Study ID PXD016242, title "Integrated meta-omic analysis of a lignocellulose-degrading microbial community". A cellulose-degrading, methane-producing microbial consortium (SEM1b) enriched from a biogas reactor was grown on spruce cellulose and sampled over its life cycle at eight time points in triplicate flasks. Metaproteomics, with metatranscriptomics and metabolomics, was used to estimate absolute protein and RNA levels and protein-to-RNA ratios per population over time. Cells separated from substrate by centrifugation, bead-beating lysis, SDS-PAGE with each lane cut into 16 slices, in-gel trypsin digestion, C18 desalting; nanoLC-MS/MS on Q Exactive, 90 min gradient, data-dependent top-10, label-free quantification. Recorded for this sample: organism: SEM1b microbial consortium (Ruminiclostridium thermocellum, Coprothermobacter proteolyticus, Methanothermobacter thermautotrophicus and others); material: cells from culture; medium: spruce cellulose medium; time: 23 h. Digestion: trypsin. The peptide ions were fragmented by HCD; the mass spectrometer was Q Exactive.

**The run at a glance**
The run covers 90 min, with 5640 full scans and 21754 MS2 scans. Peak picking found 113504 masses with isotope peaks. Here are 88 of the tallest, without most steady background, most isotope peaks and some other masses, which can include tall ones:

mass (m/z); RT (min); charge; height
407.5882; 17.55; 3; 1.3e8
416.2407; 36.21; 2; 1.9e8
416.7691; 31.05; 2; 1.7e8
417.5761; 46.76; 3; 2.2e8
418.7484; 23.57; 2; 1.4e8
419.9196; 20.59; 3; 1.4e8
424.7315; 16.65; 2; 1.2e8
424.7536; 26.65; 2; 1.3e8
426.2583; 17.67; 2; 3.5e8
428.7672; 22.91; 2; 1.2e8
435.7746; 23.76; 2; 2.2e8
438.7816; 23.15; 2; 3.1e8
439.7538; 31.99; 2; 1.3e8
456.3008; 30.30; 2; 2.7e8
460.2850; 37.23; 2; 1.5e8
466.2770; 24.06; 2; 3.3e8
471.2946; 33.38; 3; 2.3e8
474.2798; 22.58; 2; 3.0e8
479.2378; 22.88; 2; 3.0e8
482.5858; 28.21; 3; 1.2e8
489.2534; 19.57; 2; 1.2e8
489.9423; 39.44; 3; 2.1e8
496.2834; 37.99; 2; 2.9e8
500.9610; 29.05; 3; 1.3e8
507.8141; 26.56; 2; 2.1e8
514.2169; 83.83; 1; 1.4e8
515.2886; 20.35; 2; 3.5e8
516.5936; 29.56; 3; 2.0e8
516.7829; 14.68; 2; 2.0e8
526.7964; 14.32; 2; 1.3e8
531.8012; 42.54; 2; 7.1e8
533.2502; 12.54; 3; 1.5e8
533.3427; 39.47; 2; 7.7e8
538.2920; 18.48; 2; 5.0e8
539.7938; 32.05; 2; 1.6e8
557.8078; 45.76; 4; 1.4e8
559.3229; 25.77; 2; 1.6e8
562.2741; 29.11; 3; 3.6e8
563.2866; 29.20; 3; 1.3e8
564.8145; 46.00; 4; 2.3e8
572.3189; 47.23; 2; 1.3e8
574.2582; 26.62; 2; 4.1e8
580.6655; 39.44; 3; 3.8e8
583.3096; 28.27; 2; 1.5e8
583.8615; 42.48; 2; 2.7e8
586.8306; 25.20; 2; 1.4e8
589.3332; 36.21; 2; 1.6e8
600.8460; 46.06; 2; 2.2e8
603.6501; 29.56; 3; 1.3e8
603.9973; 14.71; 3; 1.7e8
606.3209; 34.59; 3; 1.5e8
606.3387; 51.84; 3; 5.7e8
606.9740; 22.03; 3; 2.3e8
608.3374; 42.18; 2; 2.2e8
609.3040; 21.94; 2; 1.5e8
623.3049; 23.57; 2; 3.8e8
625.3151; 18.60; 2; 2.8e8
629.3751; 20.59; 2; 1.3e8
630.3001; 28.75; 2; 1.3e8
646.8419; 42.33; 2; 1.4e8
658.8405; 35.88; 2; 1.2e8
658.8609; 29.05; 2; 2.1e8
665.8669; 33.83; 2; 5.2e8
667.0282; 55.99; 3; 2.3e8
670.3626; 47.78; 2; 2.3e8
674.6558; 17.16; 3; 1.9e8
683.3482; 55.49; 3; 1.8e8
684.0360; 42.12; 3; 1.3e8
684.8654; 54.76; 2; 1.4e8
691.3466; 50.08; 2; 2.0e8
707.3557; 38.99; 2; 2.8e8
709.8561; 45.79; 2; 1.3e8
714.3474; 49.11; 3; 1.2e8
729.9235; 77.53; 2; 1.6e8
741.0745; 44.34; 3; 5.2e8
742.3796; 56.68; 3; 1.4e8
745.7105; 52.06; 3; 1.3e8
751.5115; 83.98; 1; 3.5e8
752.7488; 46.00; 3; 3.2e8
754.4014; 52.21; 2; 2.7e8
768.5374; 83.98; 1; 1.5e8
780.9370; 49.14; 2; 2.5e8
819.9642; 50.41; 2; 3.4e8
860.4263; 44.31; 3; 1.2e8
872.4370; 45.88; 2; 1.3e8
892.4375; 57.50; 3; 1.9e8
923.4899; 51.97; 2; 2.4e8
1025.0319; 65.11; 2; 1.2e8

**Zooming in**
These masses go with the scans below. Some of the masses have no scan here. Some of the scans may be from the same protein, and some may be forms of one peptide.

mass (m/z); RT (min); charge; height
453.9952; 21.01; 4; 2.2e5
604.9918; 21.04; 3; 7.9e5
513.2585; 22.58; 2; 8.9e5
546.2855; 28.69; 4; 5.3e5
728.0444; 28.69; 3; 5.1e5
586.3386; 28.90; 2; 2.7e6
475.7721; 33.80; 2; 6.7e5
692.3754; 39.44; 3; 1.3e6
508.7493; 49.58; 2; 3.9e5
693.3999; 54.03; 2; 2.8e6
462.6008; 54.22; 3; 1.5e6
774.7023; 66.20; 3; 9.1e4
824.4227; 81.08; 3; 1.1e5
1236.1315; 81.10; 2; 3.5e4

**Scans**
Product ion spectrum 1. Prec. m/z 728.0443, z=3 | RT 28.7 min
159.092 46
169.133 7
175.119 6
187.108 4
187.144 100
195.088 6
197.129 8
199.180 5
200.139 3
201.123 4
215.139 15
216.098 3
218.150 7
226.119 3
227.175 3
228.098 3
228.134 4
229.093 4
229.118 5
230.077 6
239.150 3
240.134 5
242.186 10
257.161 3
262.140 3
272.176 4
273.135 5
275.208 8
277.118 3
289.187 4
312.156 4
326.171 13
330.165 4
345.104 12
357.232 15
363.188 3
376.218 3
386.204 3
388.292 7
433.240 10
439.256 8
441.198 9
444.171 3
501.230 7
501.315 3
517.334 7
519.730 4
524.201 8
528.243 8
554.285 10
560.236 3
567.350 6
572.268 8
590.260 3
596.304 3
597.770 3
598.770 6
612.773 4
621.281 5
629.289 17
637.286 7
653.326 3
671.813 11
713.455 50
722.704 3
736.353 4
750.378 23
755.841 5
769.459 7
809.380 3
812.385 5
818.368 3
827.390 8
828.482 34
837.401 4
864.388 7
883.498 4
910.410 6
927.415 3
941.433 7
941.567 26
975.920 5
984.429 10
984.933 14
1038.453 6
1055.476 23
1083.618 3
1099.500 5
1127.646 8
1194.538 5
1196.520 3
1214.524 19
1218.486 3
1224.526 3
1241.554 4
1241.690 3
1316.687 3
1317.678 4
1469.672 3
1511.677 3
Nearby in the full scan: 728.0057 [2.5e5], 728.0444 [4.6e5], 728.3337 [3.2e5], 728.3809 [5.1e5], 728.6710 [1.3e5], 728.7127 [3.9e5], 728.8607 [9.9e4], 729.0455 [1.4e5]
Explained peaks: [(275.208, "y2 +KK"), (388.292, "y3 +L"), (517.334, "y4 +E"), (713.455, "y6 +PV"), (357.232, "y6 2+"), (828.482, "y7 +D"), (941.567, "y8 +I"), (1127.646, "y9 +W"), (1241.690, "y10 +N"), (257.161, "b2 +KQ"), (386.204, "b3 +E"), (501.230, "b4 +D"), (572.268, "b5 +A"), (629.289, "b6 +G"), (827.390, "b8 +PT"), (941.433, "b9 +N"), (1055.476, "b10 +N"), (528.243, "b10 2+"), (1241.554, "b11 +W"), (621.281, "b11 2+"), (1469.672, "b13 +ID"), (239.150, "b2-H2O"), (240.134, "b2-NH3"), (809.380, "b8-H2O"), (1038.453, "b10-NH3"), (519.730, "b10-NH3 2+"), (1224.526, "b11-NH3"), (612.773, "b11-NH3 2+"), (226.119, "int. AGP"), (312.156, "int. DPV"), (326.171, "int. IDP"), (439.256, "int. PVEL"), (441.198, "int. DPVE"), (444.171, "int. QEDA"), (567.350, "int. PVELK"), (159.092, "Imm-W")]
Call: KQEDAGPTNNWIDPVELKK (secure, 99%)
Protein: Phosphoenolpyruvate carboxykinase [GTP] (pckG, L7VR03, Thermoclostridium stercorarium)
Further peaks fit a co-eluting peptide: TIDNDLWGTDHC(+57.02)PGYGSAAK, charge 3, m/z 726.66; its peaks: b2 215.139, y2 218.150, y3 289.187, b3 330.165, y4 376.218, y5 433.240, y6 596.304, y7 653.326, y8 750.378, y9 910.410

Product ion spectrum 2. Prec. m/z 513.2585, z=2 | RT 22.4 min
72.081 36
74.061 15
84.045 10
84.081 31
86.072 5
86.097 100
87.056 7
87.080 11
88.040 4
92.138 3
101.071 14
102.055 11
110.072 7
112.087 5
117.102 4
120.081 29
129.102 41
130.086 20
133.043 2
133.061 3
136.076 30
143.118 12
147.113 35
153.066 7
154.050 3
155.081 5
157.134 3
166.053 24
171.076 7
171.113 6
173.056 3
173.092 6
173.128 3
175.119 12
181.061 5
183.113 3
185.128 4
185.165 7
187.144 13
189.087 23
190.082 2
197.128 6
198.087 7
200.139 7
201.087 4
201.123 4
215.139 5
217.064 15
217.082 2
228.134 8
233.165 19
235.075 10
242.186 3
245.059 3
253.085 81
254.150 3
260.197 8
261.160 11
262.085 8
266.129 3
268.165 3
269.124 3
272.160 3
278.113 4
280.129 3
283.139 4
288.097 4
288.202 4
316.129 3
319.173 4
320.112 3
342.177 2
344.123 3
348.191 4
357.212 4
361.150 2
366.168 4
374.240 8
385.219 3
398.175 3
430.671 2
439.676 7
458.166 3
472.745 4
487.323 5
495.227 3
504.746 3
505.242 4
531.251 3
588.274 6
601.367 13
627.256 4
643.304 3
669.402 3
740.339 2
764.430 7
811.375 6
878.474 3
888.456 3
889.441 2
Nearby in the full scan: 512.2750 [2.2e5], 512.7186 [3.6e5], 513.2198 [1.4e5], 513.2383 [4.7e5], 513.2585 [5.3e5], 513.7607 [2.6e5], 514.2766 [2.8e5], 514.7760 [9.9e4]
Explained peaks: [(147.113, "y1 +K"), (260.197, "y2 +L"), (374.240, "y3 +N"), (487.323, "y4 +L"), (601.367, "y5 +N"), (764.430, "y6 +Y"), (878.474, "y7 +N"), (262.085, "b2 +M(+15.99)N"), (129.102, "y1-H2O"), (130.086, "y1-NH3"), (242.186, "y2-H2O"), (357.212, "y3-NH3"), (198.087, "b2-CH4SO"), (245.059, "b2-NH3"), (361.150, "b3-CH4SO"), (588.274, "b5-CH4SO"), (504.746, "prec-NH3 2+"), (342.177, "int. NLN"), (505.242, "int. NYNL"), (84.081, "Imm-K-NH3"), (86.097, "Imm-L/I"), (87.056, "Imm-N"), (136.076, "Imm-Y")]
Call: M(+15.99)NYNLNLK (secure, 99%)
Protein: Phosphoenolpyruvate carboxykinase [GTP] (pckG, L7VR03, Thermoclostridium stercorarium)

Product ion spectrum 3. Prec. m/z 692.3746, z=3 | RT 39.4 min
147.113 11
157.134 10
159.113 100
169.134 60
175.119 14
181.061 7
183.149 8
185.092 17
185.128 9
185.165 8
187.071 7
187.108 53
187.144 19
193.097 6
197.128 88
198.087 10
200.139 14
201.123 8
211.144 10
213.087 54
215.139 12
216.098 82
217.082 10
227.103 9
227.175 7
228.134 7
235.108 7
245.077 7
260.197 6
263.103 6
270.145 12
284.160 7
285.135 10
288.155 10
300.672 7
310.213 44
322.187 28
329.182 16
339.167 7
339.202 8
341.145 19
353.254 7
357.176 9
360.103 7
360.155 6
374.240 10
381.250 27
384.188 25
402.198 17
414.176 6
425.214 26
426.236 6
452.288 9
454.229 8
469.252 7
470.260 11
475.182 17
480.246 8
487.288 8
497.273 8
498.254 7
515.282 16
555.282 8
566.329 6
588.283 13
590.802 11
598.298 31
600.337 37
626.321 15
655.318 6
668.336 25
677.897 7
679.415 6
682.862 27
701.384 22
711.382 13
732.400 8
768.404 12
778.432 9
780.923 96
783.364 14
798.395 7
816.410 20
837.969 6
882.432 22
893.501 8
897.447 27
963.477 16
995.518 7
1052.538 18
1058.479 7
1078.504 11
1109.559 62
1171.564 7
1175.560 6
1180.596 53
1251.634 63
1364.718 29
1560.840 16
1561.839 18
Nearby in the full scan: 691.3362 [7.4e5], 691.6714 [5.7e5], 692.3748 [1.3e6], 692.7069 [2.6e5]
Explained peaks: [(175.119, "y1 +R"), (425.214, "y3 +SY"), (668.336, "y5 +KD"), (783.364, "y6 +D"), (882.432, "y7 +V"), (995.518, "y8 +I"), (1052.538, "y9 +G"), (1109.559, "y10 +G"), (555.282, "y10 2+"), (1180.596, "y11 +A"), (590.802, "y11 2+"), (1251.634, "y12 +A"), (626.321, "y12 2+"), (1364.718, "y13 +I"), (682.862, "y13 2+"), (732.400, "y14 2+ +V"), (1560.840, "y15 +P"), (780.923, "y15 2+"), (187.108, "b2 +SV"), (288.155, "b3 +T"), (402.198, "b4 +N"), (515.282, "b5 +I"), (270.145, "b3-H2O"), (384.188, "b4-H2O"), (497.273, "b5-H2O"), (159.113, "a2"), (487.288, "a5"), (169.134, "int. PV-CO"), (183.149, "int. IP-CO"), (197.128, "int. PV"), (198.087, "int. TN-H2O"), (200.139, "int. NI-CO"), (201.123, "int. VT"), (211.144, "int. IP"), (216.098, "int. TN"), (228.134, "int. NI"), (310.213, "int. IPV"), (329.182, "int. TNI"), (381.250, "int. PVIA"), (426.236, "int. TNIP"), (452.288, "int. PVIAA"), (1561.839, "y15 isotope")]
Call: SVTNIPVIAAGGIVDKDSYR (secure, 99%)
Protein: Enoyl-(Acyl-carrier-protein) reductase II (COPRO5265_0249, B5Y770, Coprothermobacter proteolyticus)
Further peaks fit a co-eluting peptide: IAHFEIGEPDFDTPENIK, charge 3, m/z 691.34; its peaks: y1 147.113, b2 185.128, y2 260.197, b3 322.187, y3 374.240, b5 598.298, y5 600.337, y6 701.384, b6 711.382, b7 768.404, y7 816.410, b8 897.447, y8 963.477, y9 1078.504, y10 1175.560

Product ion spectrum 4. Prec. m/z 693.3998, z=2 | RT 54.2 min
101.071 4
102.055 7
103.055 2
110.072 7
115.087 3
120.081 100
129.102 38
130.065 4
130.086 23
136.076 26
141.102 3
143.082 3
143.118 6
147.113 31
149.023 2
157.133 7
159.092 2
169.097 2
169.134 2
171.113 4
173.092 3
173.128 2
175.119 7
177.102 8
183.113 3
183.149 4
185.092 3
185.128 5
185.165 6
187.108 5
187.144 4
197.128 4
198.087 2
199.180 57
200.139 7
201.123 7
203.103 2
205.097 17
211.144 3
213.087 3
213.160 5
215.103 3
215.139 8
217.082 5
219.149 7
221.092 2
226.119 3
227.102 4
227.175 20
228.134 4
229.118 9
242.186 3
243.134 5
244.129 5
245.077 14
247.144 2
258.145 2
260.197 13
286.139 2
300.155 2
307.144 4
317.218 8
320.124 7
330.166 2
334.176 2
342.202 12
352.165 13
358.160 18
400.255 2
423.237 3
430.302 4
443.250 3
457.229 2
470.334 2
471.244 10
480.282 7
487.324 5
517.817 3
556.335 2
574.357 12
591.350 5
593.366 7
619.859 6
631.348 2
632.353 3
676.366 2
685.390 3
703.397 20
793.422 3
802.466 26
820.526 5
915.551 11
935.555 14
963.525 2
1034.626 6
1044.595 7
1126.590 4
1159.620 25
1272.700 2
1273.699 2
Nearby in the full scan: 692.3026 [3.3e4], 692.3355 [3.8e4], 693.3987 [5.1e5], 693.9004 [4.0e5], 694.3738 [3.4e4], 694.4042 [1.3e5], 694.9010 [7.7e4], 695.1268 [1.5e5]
Explained peaks: [(147.113, "y1 +K"), (260.197, "y2 +I"), (317.218, "y3 +G"), (430.302, "y4 +L"), (487.324, "y5 +G"), (574.357, "y6 +S"), (703.397, "y7 +E"), (802.466, "y8 +V"), (915.551, "y9 +L"), (1044.595, "y10 +E"), (1159.620, "y11 +N(+0.98)"), (1272.700, "y12 +L"), (227.175, "b2 +LL"), (342.202, "b3 +N(+0.98)"), (471.244, "b4 +E"), (1126.590, "b11"), (129.102, "y1-H2O"), (130.086, "y1-NH3"), (242.186, "y2-H2O"), (685.390, "y7-H2O"), (199.180, "a2"), (443.250, "a4"), (228.134, "int. GLG"), (258.145, "int. SGL"), (358.160, "int. LN(+0.98)E"), (457.229, "int. N(+0.98)ELV"), (102.055, "Imm-E"), (1273.699, "y12 isotope")]
Call: LLN(+0.98)ELVESGLGIK (secure, 99%)
Protein: Phosphoenolpyruvate carboxykinase [GTP] (pckG, L7VR03, Thermoclostridium stercorarium)

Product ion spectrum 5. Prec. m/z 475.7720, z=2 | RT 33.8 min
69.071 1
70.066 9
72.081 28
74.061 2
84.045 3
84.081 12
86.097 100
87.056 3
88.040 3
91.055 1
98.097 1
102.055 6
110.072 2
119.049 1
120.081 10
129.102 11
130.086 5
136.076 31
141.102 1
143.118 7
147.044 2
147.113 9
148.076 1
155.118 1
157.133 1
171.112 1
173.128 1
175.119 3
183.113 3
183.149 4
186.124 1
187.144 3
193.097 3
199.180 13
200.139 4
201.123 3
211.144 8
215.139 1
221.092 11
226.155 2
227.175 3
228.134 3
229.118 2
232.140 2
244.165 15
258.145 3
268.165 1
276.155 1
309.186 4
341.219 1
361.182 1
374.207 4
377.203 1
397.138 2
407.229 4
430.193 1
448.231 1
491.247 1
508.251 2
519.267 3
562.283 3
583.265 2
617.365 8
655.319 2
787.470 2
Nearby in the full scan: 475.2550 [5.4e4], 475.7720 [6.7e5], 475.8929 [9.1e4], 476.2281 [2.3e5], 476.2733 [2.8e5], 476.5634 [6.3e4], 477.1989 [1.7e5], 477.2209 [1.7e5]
Explained peaks: [(147.113, "y1 +K"), (244.165, "y2 +P"), (407.229, "y3 +Y"), (617.365, "y5 +PL"), (309.186, "y5 2+"), (787.470, "y7 +GL"), (221.092, "b2 +YG"), (129.102, "y1-H2O"), (130.086, "y1-NH3"), (226.155, "y2-H2O"), (193.097, "a2"), (143.118, "int. GL-CO"), (171.112, "int. GL"), (183.149, "int. LP-CO"), (211.144, "int. LP"), (268.165, "int. GLP"), (374.207, "int. PLY"), (70.066, "Imm-P"), (84.081, "Imm-K-NH3"), (86.097, "Imm-L/I"), (136.076, "Imm-Y")]
Call: YGLPLYPK (secure, 99%)
Protein: Bacterial extracellular solute-binding protein, family 5 (COPRO5265_0129, B5Y6V2, Coprothermobacter proteolyticus)

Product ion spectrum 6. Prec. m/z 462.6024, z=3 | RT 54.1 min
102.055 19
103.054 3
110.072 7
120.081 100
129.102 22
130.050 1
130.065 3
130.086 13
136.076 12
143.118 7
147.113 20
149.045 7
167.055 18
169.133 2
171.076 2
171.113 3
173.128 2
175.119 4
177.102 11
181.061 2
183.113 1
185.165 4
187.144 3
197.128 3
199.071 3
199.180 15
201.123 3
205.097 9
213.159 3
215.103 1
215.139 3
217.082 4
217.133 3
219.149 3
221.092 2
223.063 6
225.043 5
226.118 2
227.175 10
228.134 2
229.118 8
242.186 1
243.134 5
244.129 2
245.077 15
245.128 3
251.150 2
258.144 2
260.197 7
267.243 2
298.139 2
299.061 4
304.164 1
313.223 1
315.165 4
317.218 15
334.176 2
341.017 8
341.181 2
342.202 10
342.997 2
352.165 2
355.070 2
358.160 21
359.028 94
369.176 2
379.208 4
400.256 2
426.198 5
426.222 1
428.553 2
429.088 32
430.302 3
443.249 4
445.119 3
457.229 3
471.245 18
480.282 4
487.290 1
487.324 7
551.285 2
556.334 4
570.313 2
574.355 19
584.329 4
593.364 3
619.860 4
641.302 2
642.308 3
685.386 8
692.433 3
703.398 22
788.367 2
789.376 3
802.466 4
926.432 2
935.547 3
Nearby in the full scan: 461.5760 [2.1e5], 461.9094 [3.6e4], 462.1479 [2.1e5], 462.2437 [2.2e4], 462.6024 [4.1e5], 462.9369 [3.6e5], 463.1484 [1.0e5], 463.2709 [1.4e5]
The same neutral mass as scan 4, at another charge and at about the same time. Shared peaks include that scan's y1, y2, y3, y4, y5, y6, y7 and y8.
Explained peaks: [(147.113, "y1 +K"), (260.197, "y2 +I"), (317.218, "y3 +G"), (430.302, "y4 +L"), (487.324, "y5 +G"), (574.355, "y6 +S"), (703.398, "y7 +E"), (802.466, "y8 +V"), (227.175, "b2 +LL"), (342.202, "b3 +N(+0.98)"), (471.245, "b4 +E"), (584.329, "b5 +L"), (129.102, "y1-H2O"), (130.086, "y1-NH3"), (242.186, "y2-H2O"), (685.386, "y7-H2O"), (199.180, "a2"), (443.249, "a4"), (556.334, "a5"), (228.134, "int. GLG"), (258.144, "int. SGL"), (315.165, "int. SGLG"), (358.160, "int. LN(+0.98)E"), (457.229, "int. N(+0.98)ELV"), (102.055, "Imm-E")]
Call: LLN(+0.98)ELVESGLGIK (secure, 99%)
Protein: Phosphoenolpyruvate carboxykinase [GTP] (pckG, L7VR03, Thermoclostridium stercorarium)

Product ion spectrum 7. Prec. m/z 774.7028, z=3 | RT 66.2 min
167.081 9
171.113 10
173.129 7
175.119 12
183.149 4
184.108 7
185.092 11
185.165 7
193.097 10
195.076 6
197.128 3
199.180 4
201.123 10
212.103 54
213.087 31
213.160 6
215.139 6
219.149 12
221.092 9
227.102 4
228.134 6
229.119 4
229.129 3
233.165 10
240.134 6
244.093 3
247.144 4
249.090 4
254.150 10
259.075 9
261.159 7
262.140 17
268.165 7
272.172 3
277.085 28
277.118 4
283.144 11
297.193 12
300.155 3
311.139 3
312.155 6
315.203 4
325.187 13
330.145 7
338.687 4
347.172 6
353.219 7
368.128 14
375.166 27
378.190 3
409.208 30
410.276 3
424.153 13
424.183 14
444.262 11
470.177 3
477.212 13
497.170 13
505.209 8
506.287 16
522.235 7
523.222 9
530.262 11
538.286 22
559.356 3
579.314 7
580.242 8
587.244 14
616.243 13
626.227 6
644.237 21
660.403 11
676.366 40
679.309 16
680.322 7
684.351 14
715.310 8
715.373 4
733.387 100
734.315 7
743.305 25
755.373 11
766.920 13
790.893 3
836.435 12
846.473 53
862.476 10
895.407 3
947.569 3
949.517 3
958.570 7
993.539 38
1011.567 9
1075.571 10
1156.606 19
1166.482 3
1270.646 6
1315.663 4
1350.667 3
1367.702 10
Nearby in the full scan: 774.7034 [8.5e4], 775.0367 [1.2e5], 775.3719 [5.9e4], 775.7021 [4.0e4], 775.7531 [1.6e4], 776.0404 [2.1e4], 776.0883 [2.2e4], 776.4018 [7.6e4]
Explained peaks: [(262.140, "y2 +DK"), (409.208, "y3 +F"), (579.314, "y5 +GL"), (676.366, "y6 +P"), (338.687, "y6 2+"), (733.387, "y7 +G"), (846.473, "y8 +L"), (993.539, "y9 +F"), (1156.606, "y10 +Y"), (1270.646, "y11 +N"), (1367.702, "y12 +P"), (684.351, "y12 2+"), (221.092, "b2 +GY"), (368.128, "b3 +M(+15.99)"), (497.170, "b4 +E"), (644.237, "b5 +F"), (743.305, "b6 +V"), (1166.482, "b10"), (715.373, "y7-H2O"), (1350.667, "y12-NH3"), (580.242, "b5-CH4SO"), (626.227, "b5-H2O"), (679.309, "b6-CH4SO"), (193.097, "a2"), (616.243, "a5"), (715.310, "a6"), (212.103, "int. GPG"), (268.165, "int. LGP"), (312.155, "int. VPD"), (325.187, "int. LGPG"), (375.166, "int. PNY"), (424.153, "int. M(+15.99)EF"), (424.183, "int. PDPN"), (522.235, "int. PNYF"), (523.222, "int. M(+15.99)EFV"), (530.262, "int. PGLFD"), (587.244, "int. PDPNY"), (734.315, "int. PDPNYF")]
Call: GYM(+15.99)EFVPDPNYFLGPGLFDK (secure, 99%)
Protein: Bacterial extracellular solute-binding protein, family 5 (COPRO5265_0129, B5Y6V2, Coprothermobacter proteolyticus)

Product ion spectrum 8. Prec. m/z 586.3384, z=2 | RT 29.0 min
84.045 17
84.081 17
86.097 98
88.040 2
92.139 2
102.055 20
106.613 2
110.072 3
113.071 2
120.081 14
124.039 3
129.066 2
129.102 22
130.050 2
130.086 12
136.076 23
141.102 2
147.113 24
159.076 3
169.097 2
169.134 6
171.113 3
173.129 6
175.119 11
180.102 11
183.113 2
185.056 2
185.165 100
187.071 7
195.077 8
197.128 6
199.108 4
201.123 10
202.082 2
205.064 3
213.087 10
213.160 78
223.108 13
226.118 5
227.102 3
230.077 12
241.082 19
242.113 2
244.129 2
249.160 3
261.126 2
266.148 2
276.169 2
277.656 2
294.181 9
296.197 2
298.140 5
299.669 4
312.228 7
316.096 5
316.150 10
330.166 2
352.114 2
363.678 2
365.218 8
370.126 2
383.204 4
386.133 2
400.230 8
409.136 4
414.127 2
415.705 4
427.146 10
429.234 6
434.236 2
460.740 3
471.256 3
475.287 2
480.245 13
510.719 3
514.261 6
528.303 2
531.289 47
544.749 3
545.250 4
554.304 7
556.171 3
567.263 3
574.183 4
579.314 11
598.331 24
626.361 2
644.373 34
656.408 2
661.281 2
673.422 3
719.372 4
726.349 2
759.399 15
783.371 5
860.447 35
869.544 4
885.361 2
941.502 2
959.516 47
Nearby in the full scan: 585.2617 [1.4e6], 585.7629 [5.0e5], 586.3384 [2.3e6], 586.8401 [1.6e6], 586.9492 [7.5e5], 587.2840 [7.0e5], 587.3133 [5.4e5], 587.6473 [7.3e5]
Explained peaks: [(175.119, "y1 +R"), (276.169, "y2 +T"), (434.236, "y4 +GT"), (531.289, "y5 +P"), (266.148, "y5 2+"), (644.373, "y6 +I"), (759.399, "y7 +D"), (860.447, "y8 +T"), (959.516, "y9 +V"), (213.160, "b2 +VI"), (312.228, "b3 +V"), (528.303, "b5 +TD"), (514.261, "y5-NH3"), (626.361, "y6-H2O"), (941.502, "y9-H2O"), (471.256, "y9-H2O 2+"), (185.165, "a2"), (159.076, "int. GT"), (173.129, "int. VT-CO"), (183.113, "int. VT-H2O"), (201.123, "int. VT"), (298.140, "int. VTD-H2O"), (316.150, "int. VTD"), (330.166, "int. TDI"), (429.234, "int. IVTD"), (86.097, "Imm-L/I"), (88.040, "Imm-D")]
Call: VIVTDIPGTTR (secure, 99%)
Protein: GTPase Der (der, A0A1H2YV86, Tepidimicrobium xylanilyticum)

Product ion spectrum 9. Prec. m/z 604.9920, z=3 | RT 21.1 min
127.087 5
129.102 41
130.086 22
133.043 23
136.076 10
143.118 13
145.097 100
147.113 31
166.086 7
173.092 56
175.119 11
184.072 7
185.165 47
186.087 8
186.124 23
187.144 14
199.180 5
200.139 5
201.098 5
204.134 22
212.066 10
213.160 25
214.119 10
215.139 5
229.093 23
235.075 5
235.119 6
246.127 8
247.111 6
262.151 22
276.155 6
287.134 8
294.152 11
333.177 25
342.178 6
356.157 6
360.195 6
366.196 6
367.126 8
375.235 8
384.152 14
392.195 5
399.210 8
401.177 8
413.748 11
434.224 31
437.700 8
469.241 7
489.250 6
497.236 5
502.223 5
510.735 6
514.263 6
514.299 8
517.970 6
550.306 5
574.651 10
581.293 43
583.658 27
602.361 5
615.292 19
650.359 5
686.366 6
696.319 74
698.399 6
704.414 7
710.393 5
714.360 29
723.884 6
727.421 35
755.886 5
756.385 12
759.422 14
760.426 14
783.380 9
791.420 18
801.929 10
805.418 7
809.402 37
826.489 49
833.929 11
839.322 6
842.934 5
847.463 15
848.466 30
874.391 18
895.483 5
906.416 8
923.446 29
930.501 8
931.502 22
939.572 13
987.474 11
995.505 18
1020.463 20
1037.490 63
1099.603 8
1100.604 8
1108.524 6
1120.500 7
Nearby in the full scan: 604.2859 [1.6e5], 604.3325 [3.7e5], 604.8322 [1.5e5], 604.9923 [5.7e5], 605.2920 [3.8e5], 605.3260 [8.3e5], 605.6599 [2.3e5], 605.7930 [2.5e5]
Explained peaks: [(147.113, "y1 +K"), (204.134, "y2 +G"), (514.299, "y5 +PNV"), (727.421, "y7 +GR"), (826.489, "y8 +V"), (413.748, "y8 2+"), (939.572, "y9 +I"), (1099.603, "y10 +C(+57.02)"), (550.306, "y10 2+"), (615.292, "b5"), (714.360, "b6 +V"), (874.391, "b7 +C(+57.02)"), (437.700, "b7 2+"), (987.474, "b8 +I"), (755.886, "b13 2+"), (805.418, "b14 2+ +V"), (833.929, "b15 2+ +G"), (129.102, "y1-H2O"), (130.086, "y1-NH3"), (186.124, "y2-H2O"), (710.393, "y7-NH3"), (650.359, "b6-CH4SO"), (235.075, "a2"), (686.366, "a6"), (583.658, "prec-CH4SO 3+"), (133.043, "Imm-C(cam)"), (1100.604, "y10 isotope")]
Call: M(+15.99)DRPVVC(+57.02)IVGRPNVGK (secure, 99%)
Protein: GTPase Der (der, A0A1H2YV86, Tepidimicrobium xylanilyticum)

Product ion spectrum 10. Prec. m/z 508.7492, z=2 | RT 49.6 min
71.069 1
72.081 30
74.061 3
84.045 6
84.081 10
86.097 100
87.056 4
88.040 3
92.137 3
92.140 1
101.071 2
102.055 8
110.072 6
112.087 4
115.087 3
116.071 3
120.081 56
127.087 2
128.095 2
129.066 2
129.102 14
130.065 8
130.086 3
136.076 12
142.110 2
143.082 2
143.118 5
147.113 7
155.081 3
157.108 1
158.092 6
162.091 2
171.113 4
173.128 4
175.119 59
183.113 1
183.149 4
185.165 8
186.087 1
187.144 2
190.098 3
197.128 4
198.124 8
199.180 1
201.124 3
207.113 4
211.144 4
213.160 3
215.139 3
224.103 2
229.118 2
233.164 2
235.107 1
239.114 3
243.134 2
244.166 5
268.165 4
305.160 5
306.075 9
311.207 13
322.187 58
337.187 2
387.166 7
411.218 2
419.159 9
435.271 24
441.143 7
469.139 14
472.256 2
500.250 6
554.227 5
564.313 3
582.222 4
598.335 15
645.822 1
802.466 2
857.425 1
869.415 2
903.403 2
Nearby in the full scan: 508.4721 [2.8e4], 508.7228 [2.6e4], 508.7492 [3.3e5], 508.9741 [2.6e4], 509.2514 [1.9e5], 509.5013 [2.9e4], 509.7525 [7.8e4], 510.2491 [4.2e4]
Explained peaks: [(175.119, "y1 +R"), (322.187, "y2 +F"), (435.271, "y3 +L"), (598.335, "y4 +Y"), (903.403, "y7 +PGC(+47.98)"), (211.144, "b2 +LP"), (268.165, "b3 +G"), (419.159, "b4 +C(+47.98)"), (582.222, "b5 +Y"), (157.108, "y1-H2O"), (158.092, "y1-NH3"), (305.160, "y2-NH3"), (183.149, "a2"), (554.227, "a5"), (127.087, "int. PG-CO"), (155.081, "int. PG"), (306.075, "int. PGC(+47.98)"), (469.139, "int. PGC(+47.98)Y"), (86.097, "Imm-L/I"), (112.087, "Imm-R-NH3"), (120.081, "Imm-F"), (136.076, "Imm-Y")]
Call: LPGC(+47.98)YLFR (probable, 90%)
Protein: Phosphoenolpyruvate carboxykinase [GTP] (pckG, L7VR03, Thermoclostridium stercorarium)

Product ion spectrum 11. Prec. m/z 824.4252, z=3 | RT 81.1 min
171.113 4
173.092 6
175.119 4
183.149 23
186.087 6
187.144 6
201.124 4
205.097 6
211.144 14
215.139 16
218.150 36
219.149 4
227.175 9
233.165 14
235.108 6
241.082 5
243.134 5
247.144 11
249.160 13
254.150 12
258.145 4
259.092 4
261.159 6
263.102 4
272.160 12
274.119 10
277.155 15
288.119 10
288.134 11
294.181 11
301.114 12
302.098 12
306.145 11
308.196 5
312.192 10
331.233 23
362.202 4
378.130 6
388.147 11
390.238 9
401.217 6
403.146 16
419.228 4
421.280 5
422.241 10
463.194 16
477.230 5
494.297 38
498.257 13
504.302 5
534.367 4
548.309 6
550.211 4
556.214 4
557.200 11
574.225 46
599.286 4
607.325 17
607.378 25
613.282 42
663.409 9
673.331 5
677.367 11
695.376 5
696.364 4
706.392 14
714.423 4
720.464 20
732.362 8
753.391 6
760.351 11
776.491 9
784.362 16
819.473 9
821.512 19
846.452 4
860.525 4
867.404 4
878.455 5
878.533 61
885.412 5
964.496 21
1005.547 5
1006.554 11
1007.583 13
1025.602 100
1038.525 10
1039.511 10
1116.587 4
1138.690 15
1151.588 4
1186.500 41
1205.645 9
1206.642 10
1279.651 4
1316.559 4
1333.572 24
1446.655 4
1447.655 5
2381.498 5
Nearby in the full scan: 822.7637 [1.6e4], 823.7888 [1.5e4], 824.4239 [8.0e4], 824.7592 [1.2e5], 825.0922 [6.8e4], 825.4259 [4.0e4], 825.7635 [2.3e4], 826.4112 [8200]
Explained peaks: [(218.150, "y2 +AK"), (331.233, "y3 +L"), (494.297, "y4 +Y"), (607.378, "y5 +L"), (720.464, "y6 +L"), (821.512, "y7 +T"), (878.533, "y8 +G"), (1025.602, "y9 +F"), (1138.690, "y10 +I"), (274.119, "b2 +WS"), (574.225, "b5 +DGQ"), (784.362, "b7 +PI"), (885.412, "b8 +T"), (1186.500, "b11 +ADD"), (1333.572, "b12 +F"), (1446.655, "b13 +I"), (201.124, "y2-NH3"), (860.525, "y8-H2O"), (1007.583, "y9-H2O"), (504.302, "y9-H2O 2+"), (556.214, "b5-H2O"), (557.200, "b5-NH3"), (867.404, "b8-H2O"), (173.092, "int. TA"), (183.149, "int. PI-CO"), (186.087, "int. GQ"), (187.144, "int. IT-CO"), (205.097, "int. FG"), (211.144, "int. PI"), (215.139, "int. IT"), (227.175, "int. LL"), (233.165, "int. FI-CO"), (235.108, "int. DF-CO"), (249.160, "int. LY-CO"), (254.150, "int. GTL-H2O"), (261.159, "int. FI"), (263.102, "int. DF"), (272.160, "int. GTL"), (277.155, "int. LY"), (288.119, "int. TAD"), (288.134, "int. FGT-H2O"), (294.181, "int. PIT-H2O"), (301.114, "int. DGQ"), (302.098, "int. ADD"), (306.145, "int. FGT"), (312.192, "int. PIT"), (378.130, "int. DDF"), (388.147, "int. SDGQ"), (390.238, "int. LLY"), (403.146, "int. TADD"), (419.228, "int. IFGT"), (498.257, "int. PITAD"), (613.282, "int. PITADD"), (1447.655, "b13 isotope")]
Call: WSDGQPITADDFIFGTLLYLAK (secure, 99%)
Protein: Bacterial extracellular solute-binding protein, family 5 (COPRO5265_0129, B5Y6V2, Coprothermobacter proteolyticus)

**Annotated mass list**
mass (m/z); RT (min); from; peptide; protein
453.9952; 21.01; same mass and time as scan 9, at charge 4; M(+15.99)DRPVVC(+57.02)IVGRPNVGK; der
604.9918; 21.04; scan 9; M(+15.99)DRPVVC(+57.02)IVGRPNVGK; der
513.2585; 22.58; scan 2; M(+15.99)NYNLNLK; pckG
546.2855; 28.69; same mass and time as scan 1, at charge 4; KQEDAGPTNNWIDPVELKK; pckG
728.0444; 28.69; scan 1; KQEDAGPTNNWIDPVELKK; pckG
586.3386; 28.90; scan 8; VIVTDIPGTTR; der
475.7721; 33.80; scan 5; YGLPLYPK; Bacterial extracellular solute-binding protein, family 5 (B5Y6V2)
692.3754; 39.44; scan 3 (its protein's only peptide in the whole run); SVTNIPVIAAGGIVDKDSYR; Enoyl-(Acyl-carrier-protein) reductase II (B5Y770) (rests on one peptide)
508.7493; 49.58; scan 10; LPGC(+47.98)YLFR; pckG
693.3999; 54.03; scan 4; LLN(+0.98)ELVESGLGIK; pckG
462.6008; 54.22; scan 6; LLN(+0.98)ELVESGLGIK; pckG
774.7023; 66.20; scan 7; GYM(+15.99)EFVPDPNYFLGPGLFDK; Bacterial extracellular solute-binding protein, family 5 (B5Y6V2)
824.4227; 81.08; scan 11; WSDGQPITADDFIFGTLLYLAK; Bacterial extracellular solute-binding protein, family 5 (B5Y6V2)
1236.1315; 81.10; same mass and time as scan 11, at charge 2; WSDGQPITADDFIFGTLLYLAK; Bacterial extracellular solute-binding protein, family 5 (B5Y6V2)

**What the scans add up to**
- Scans 1, 2, 4, 6 and 10: 4 peptides of Phosphoenolpyruvate carboxykinase [GTP] (pckG, L7VR03, Thermoclostridium stercorarium). These scans cover residues 1-8, 41-53, 59-66 and 85-103 of its 603 residues.
- Scans 5, 7 and 11: 3 peptides of Bacterial extracellular solute-binding protein, family 5 (COPRO5265_0129, B5Y6V2, Coprothermobacter proteolyticus). These scans cover residues 298-319, 362-369 and 446-465 of its 796 residues.
- Scans 8 and 9: 2 peptides of GTPase Der (der, A0A1H2YV86, Tepidimicrobium xylanilyticum). These scans cover residues 1-16 and 202-212 of its 438 residues.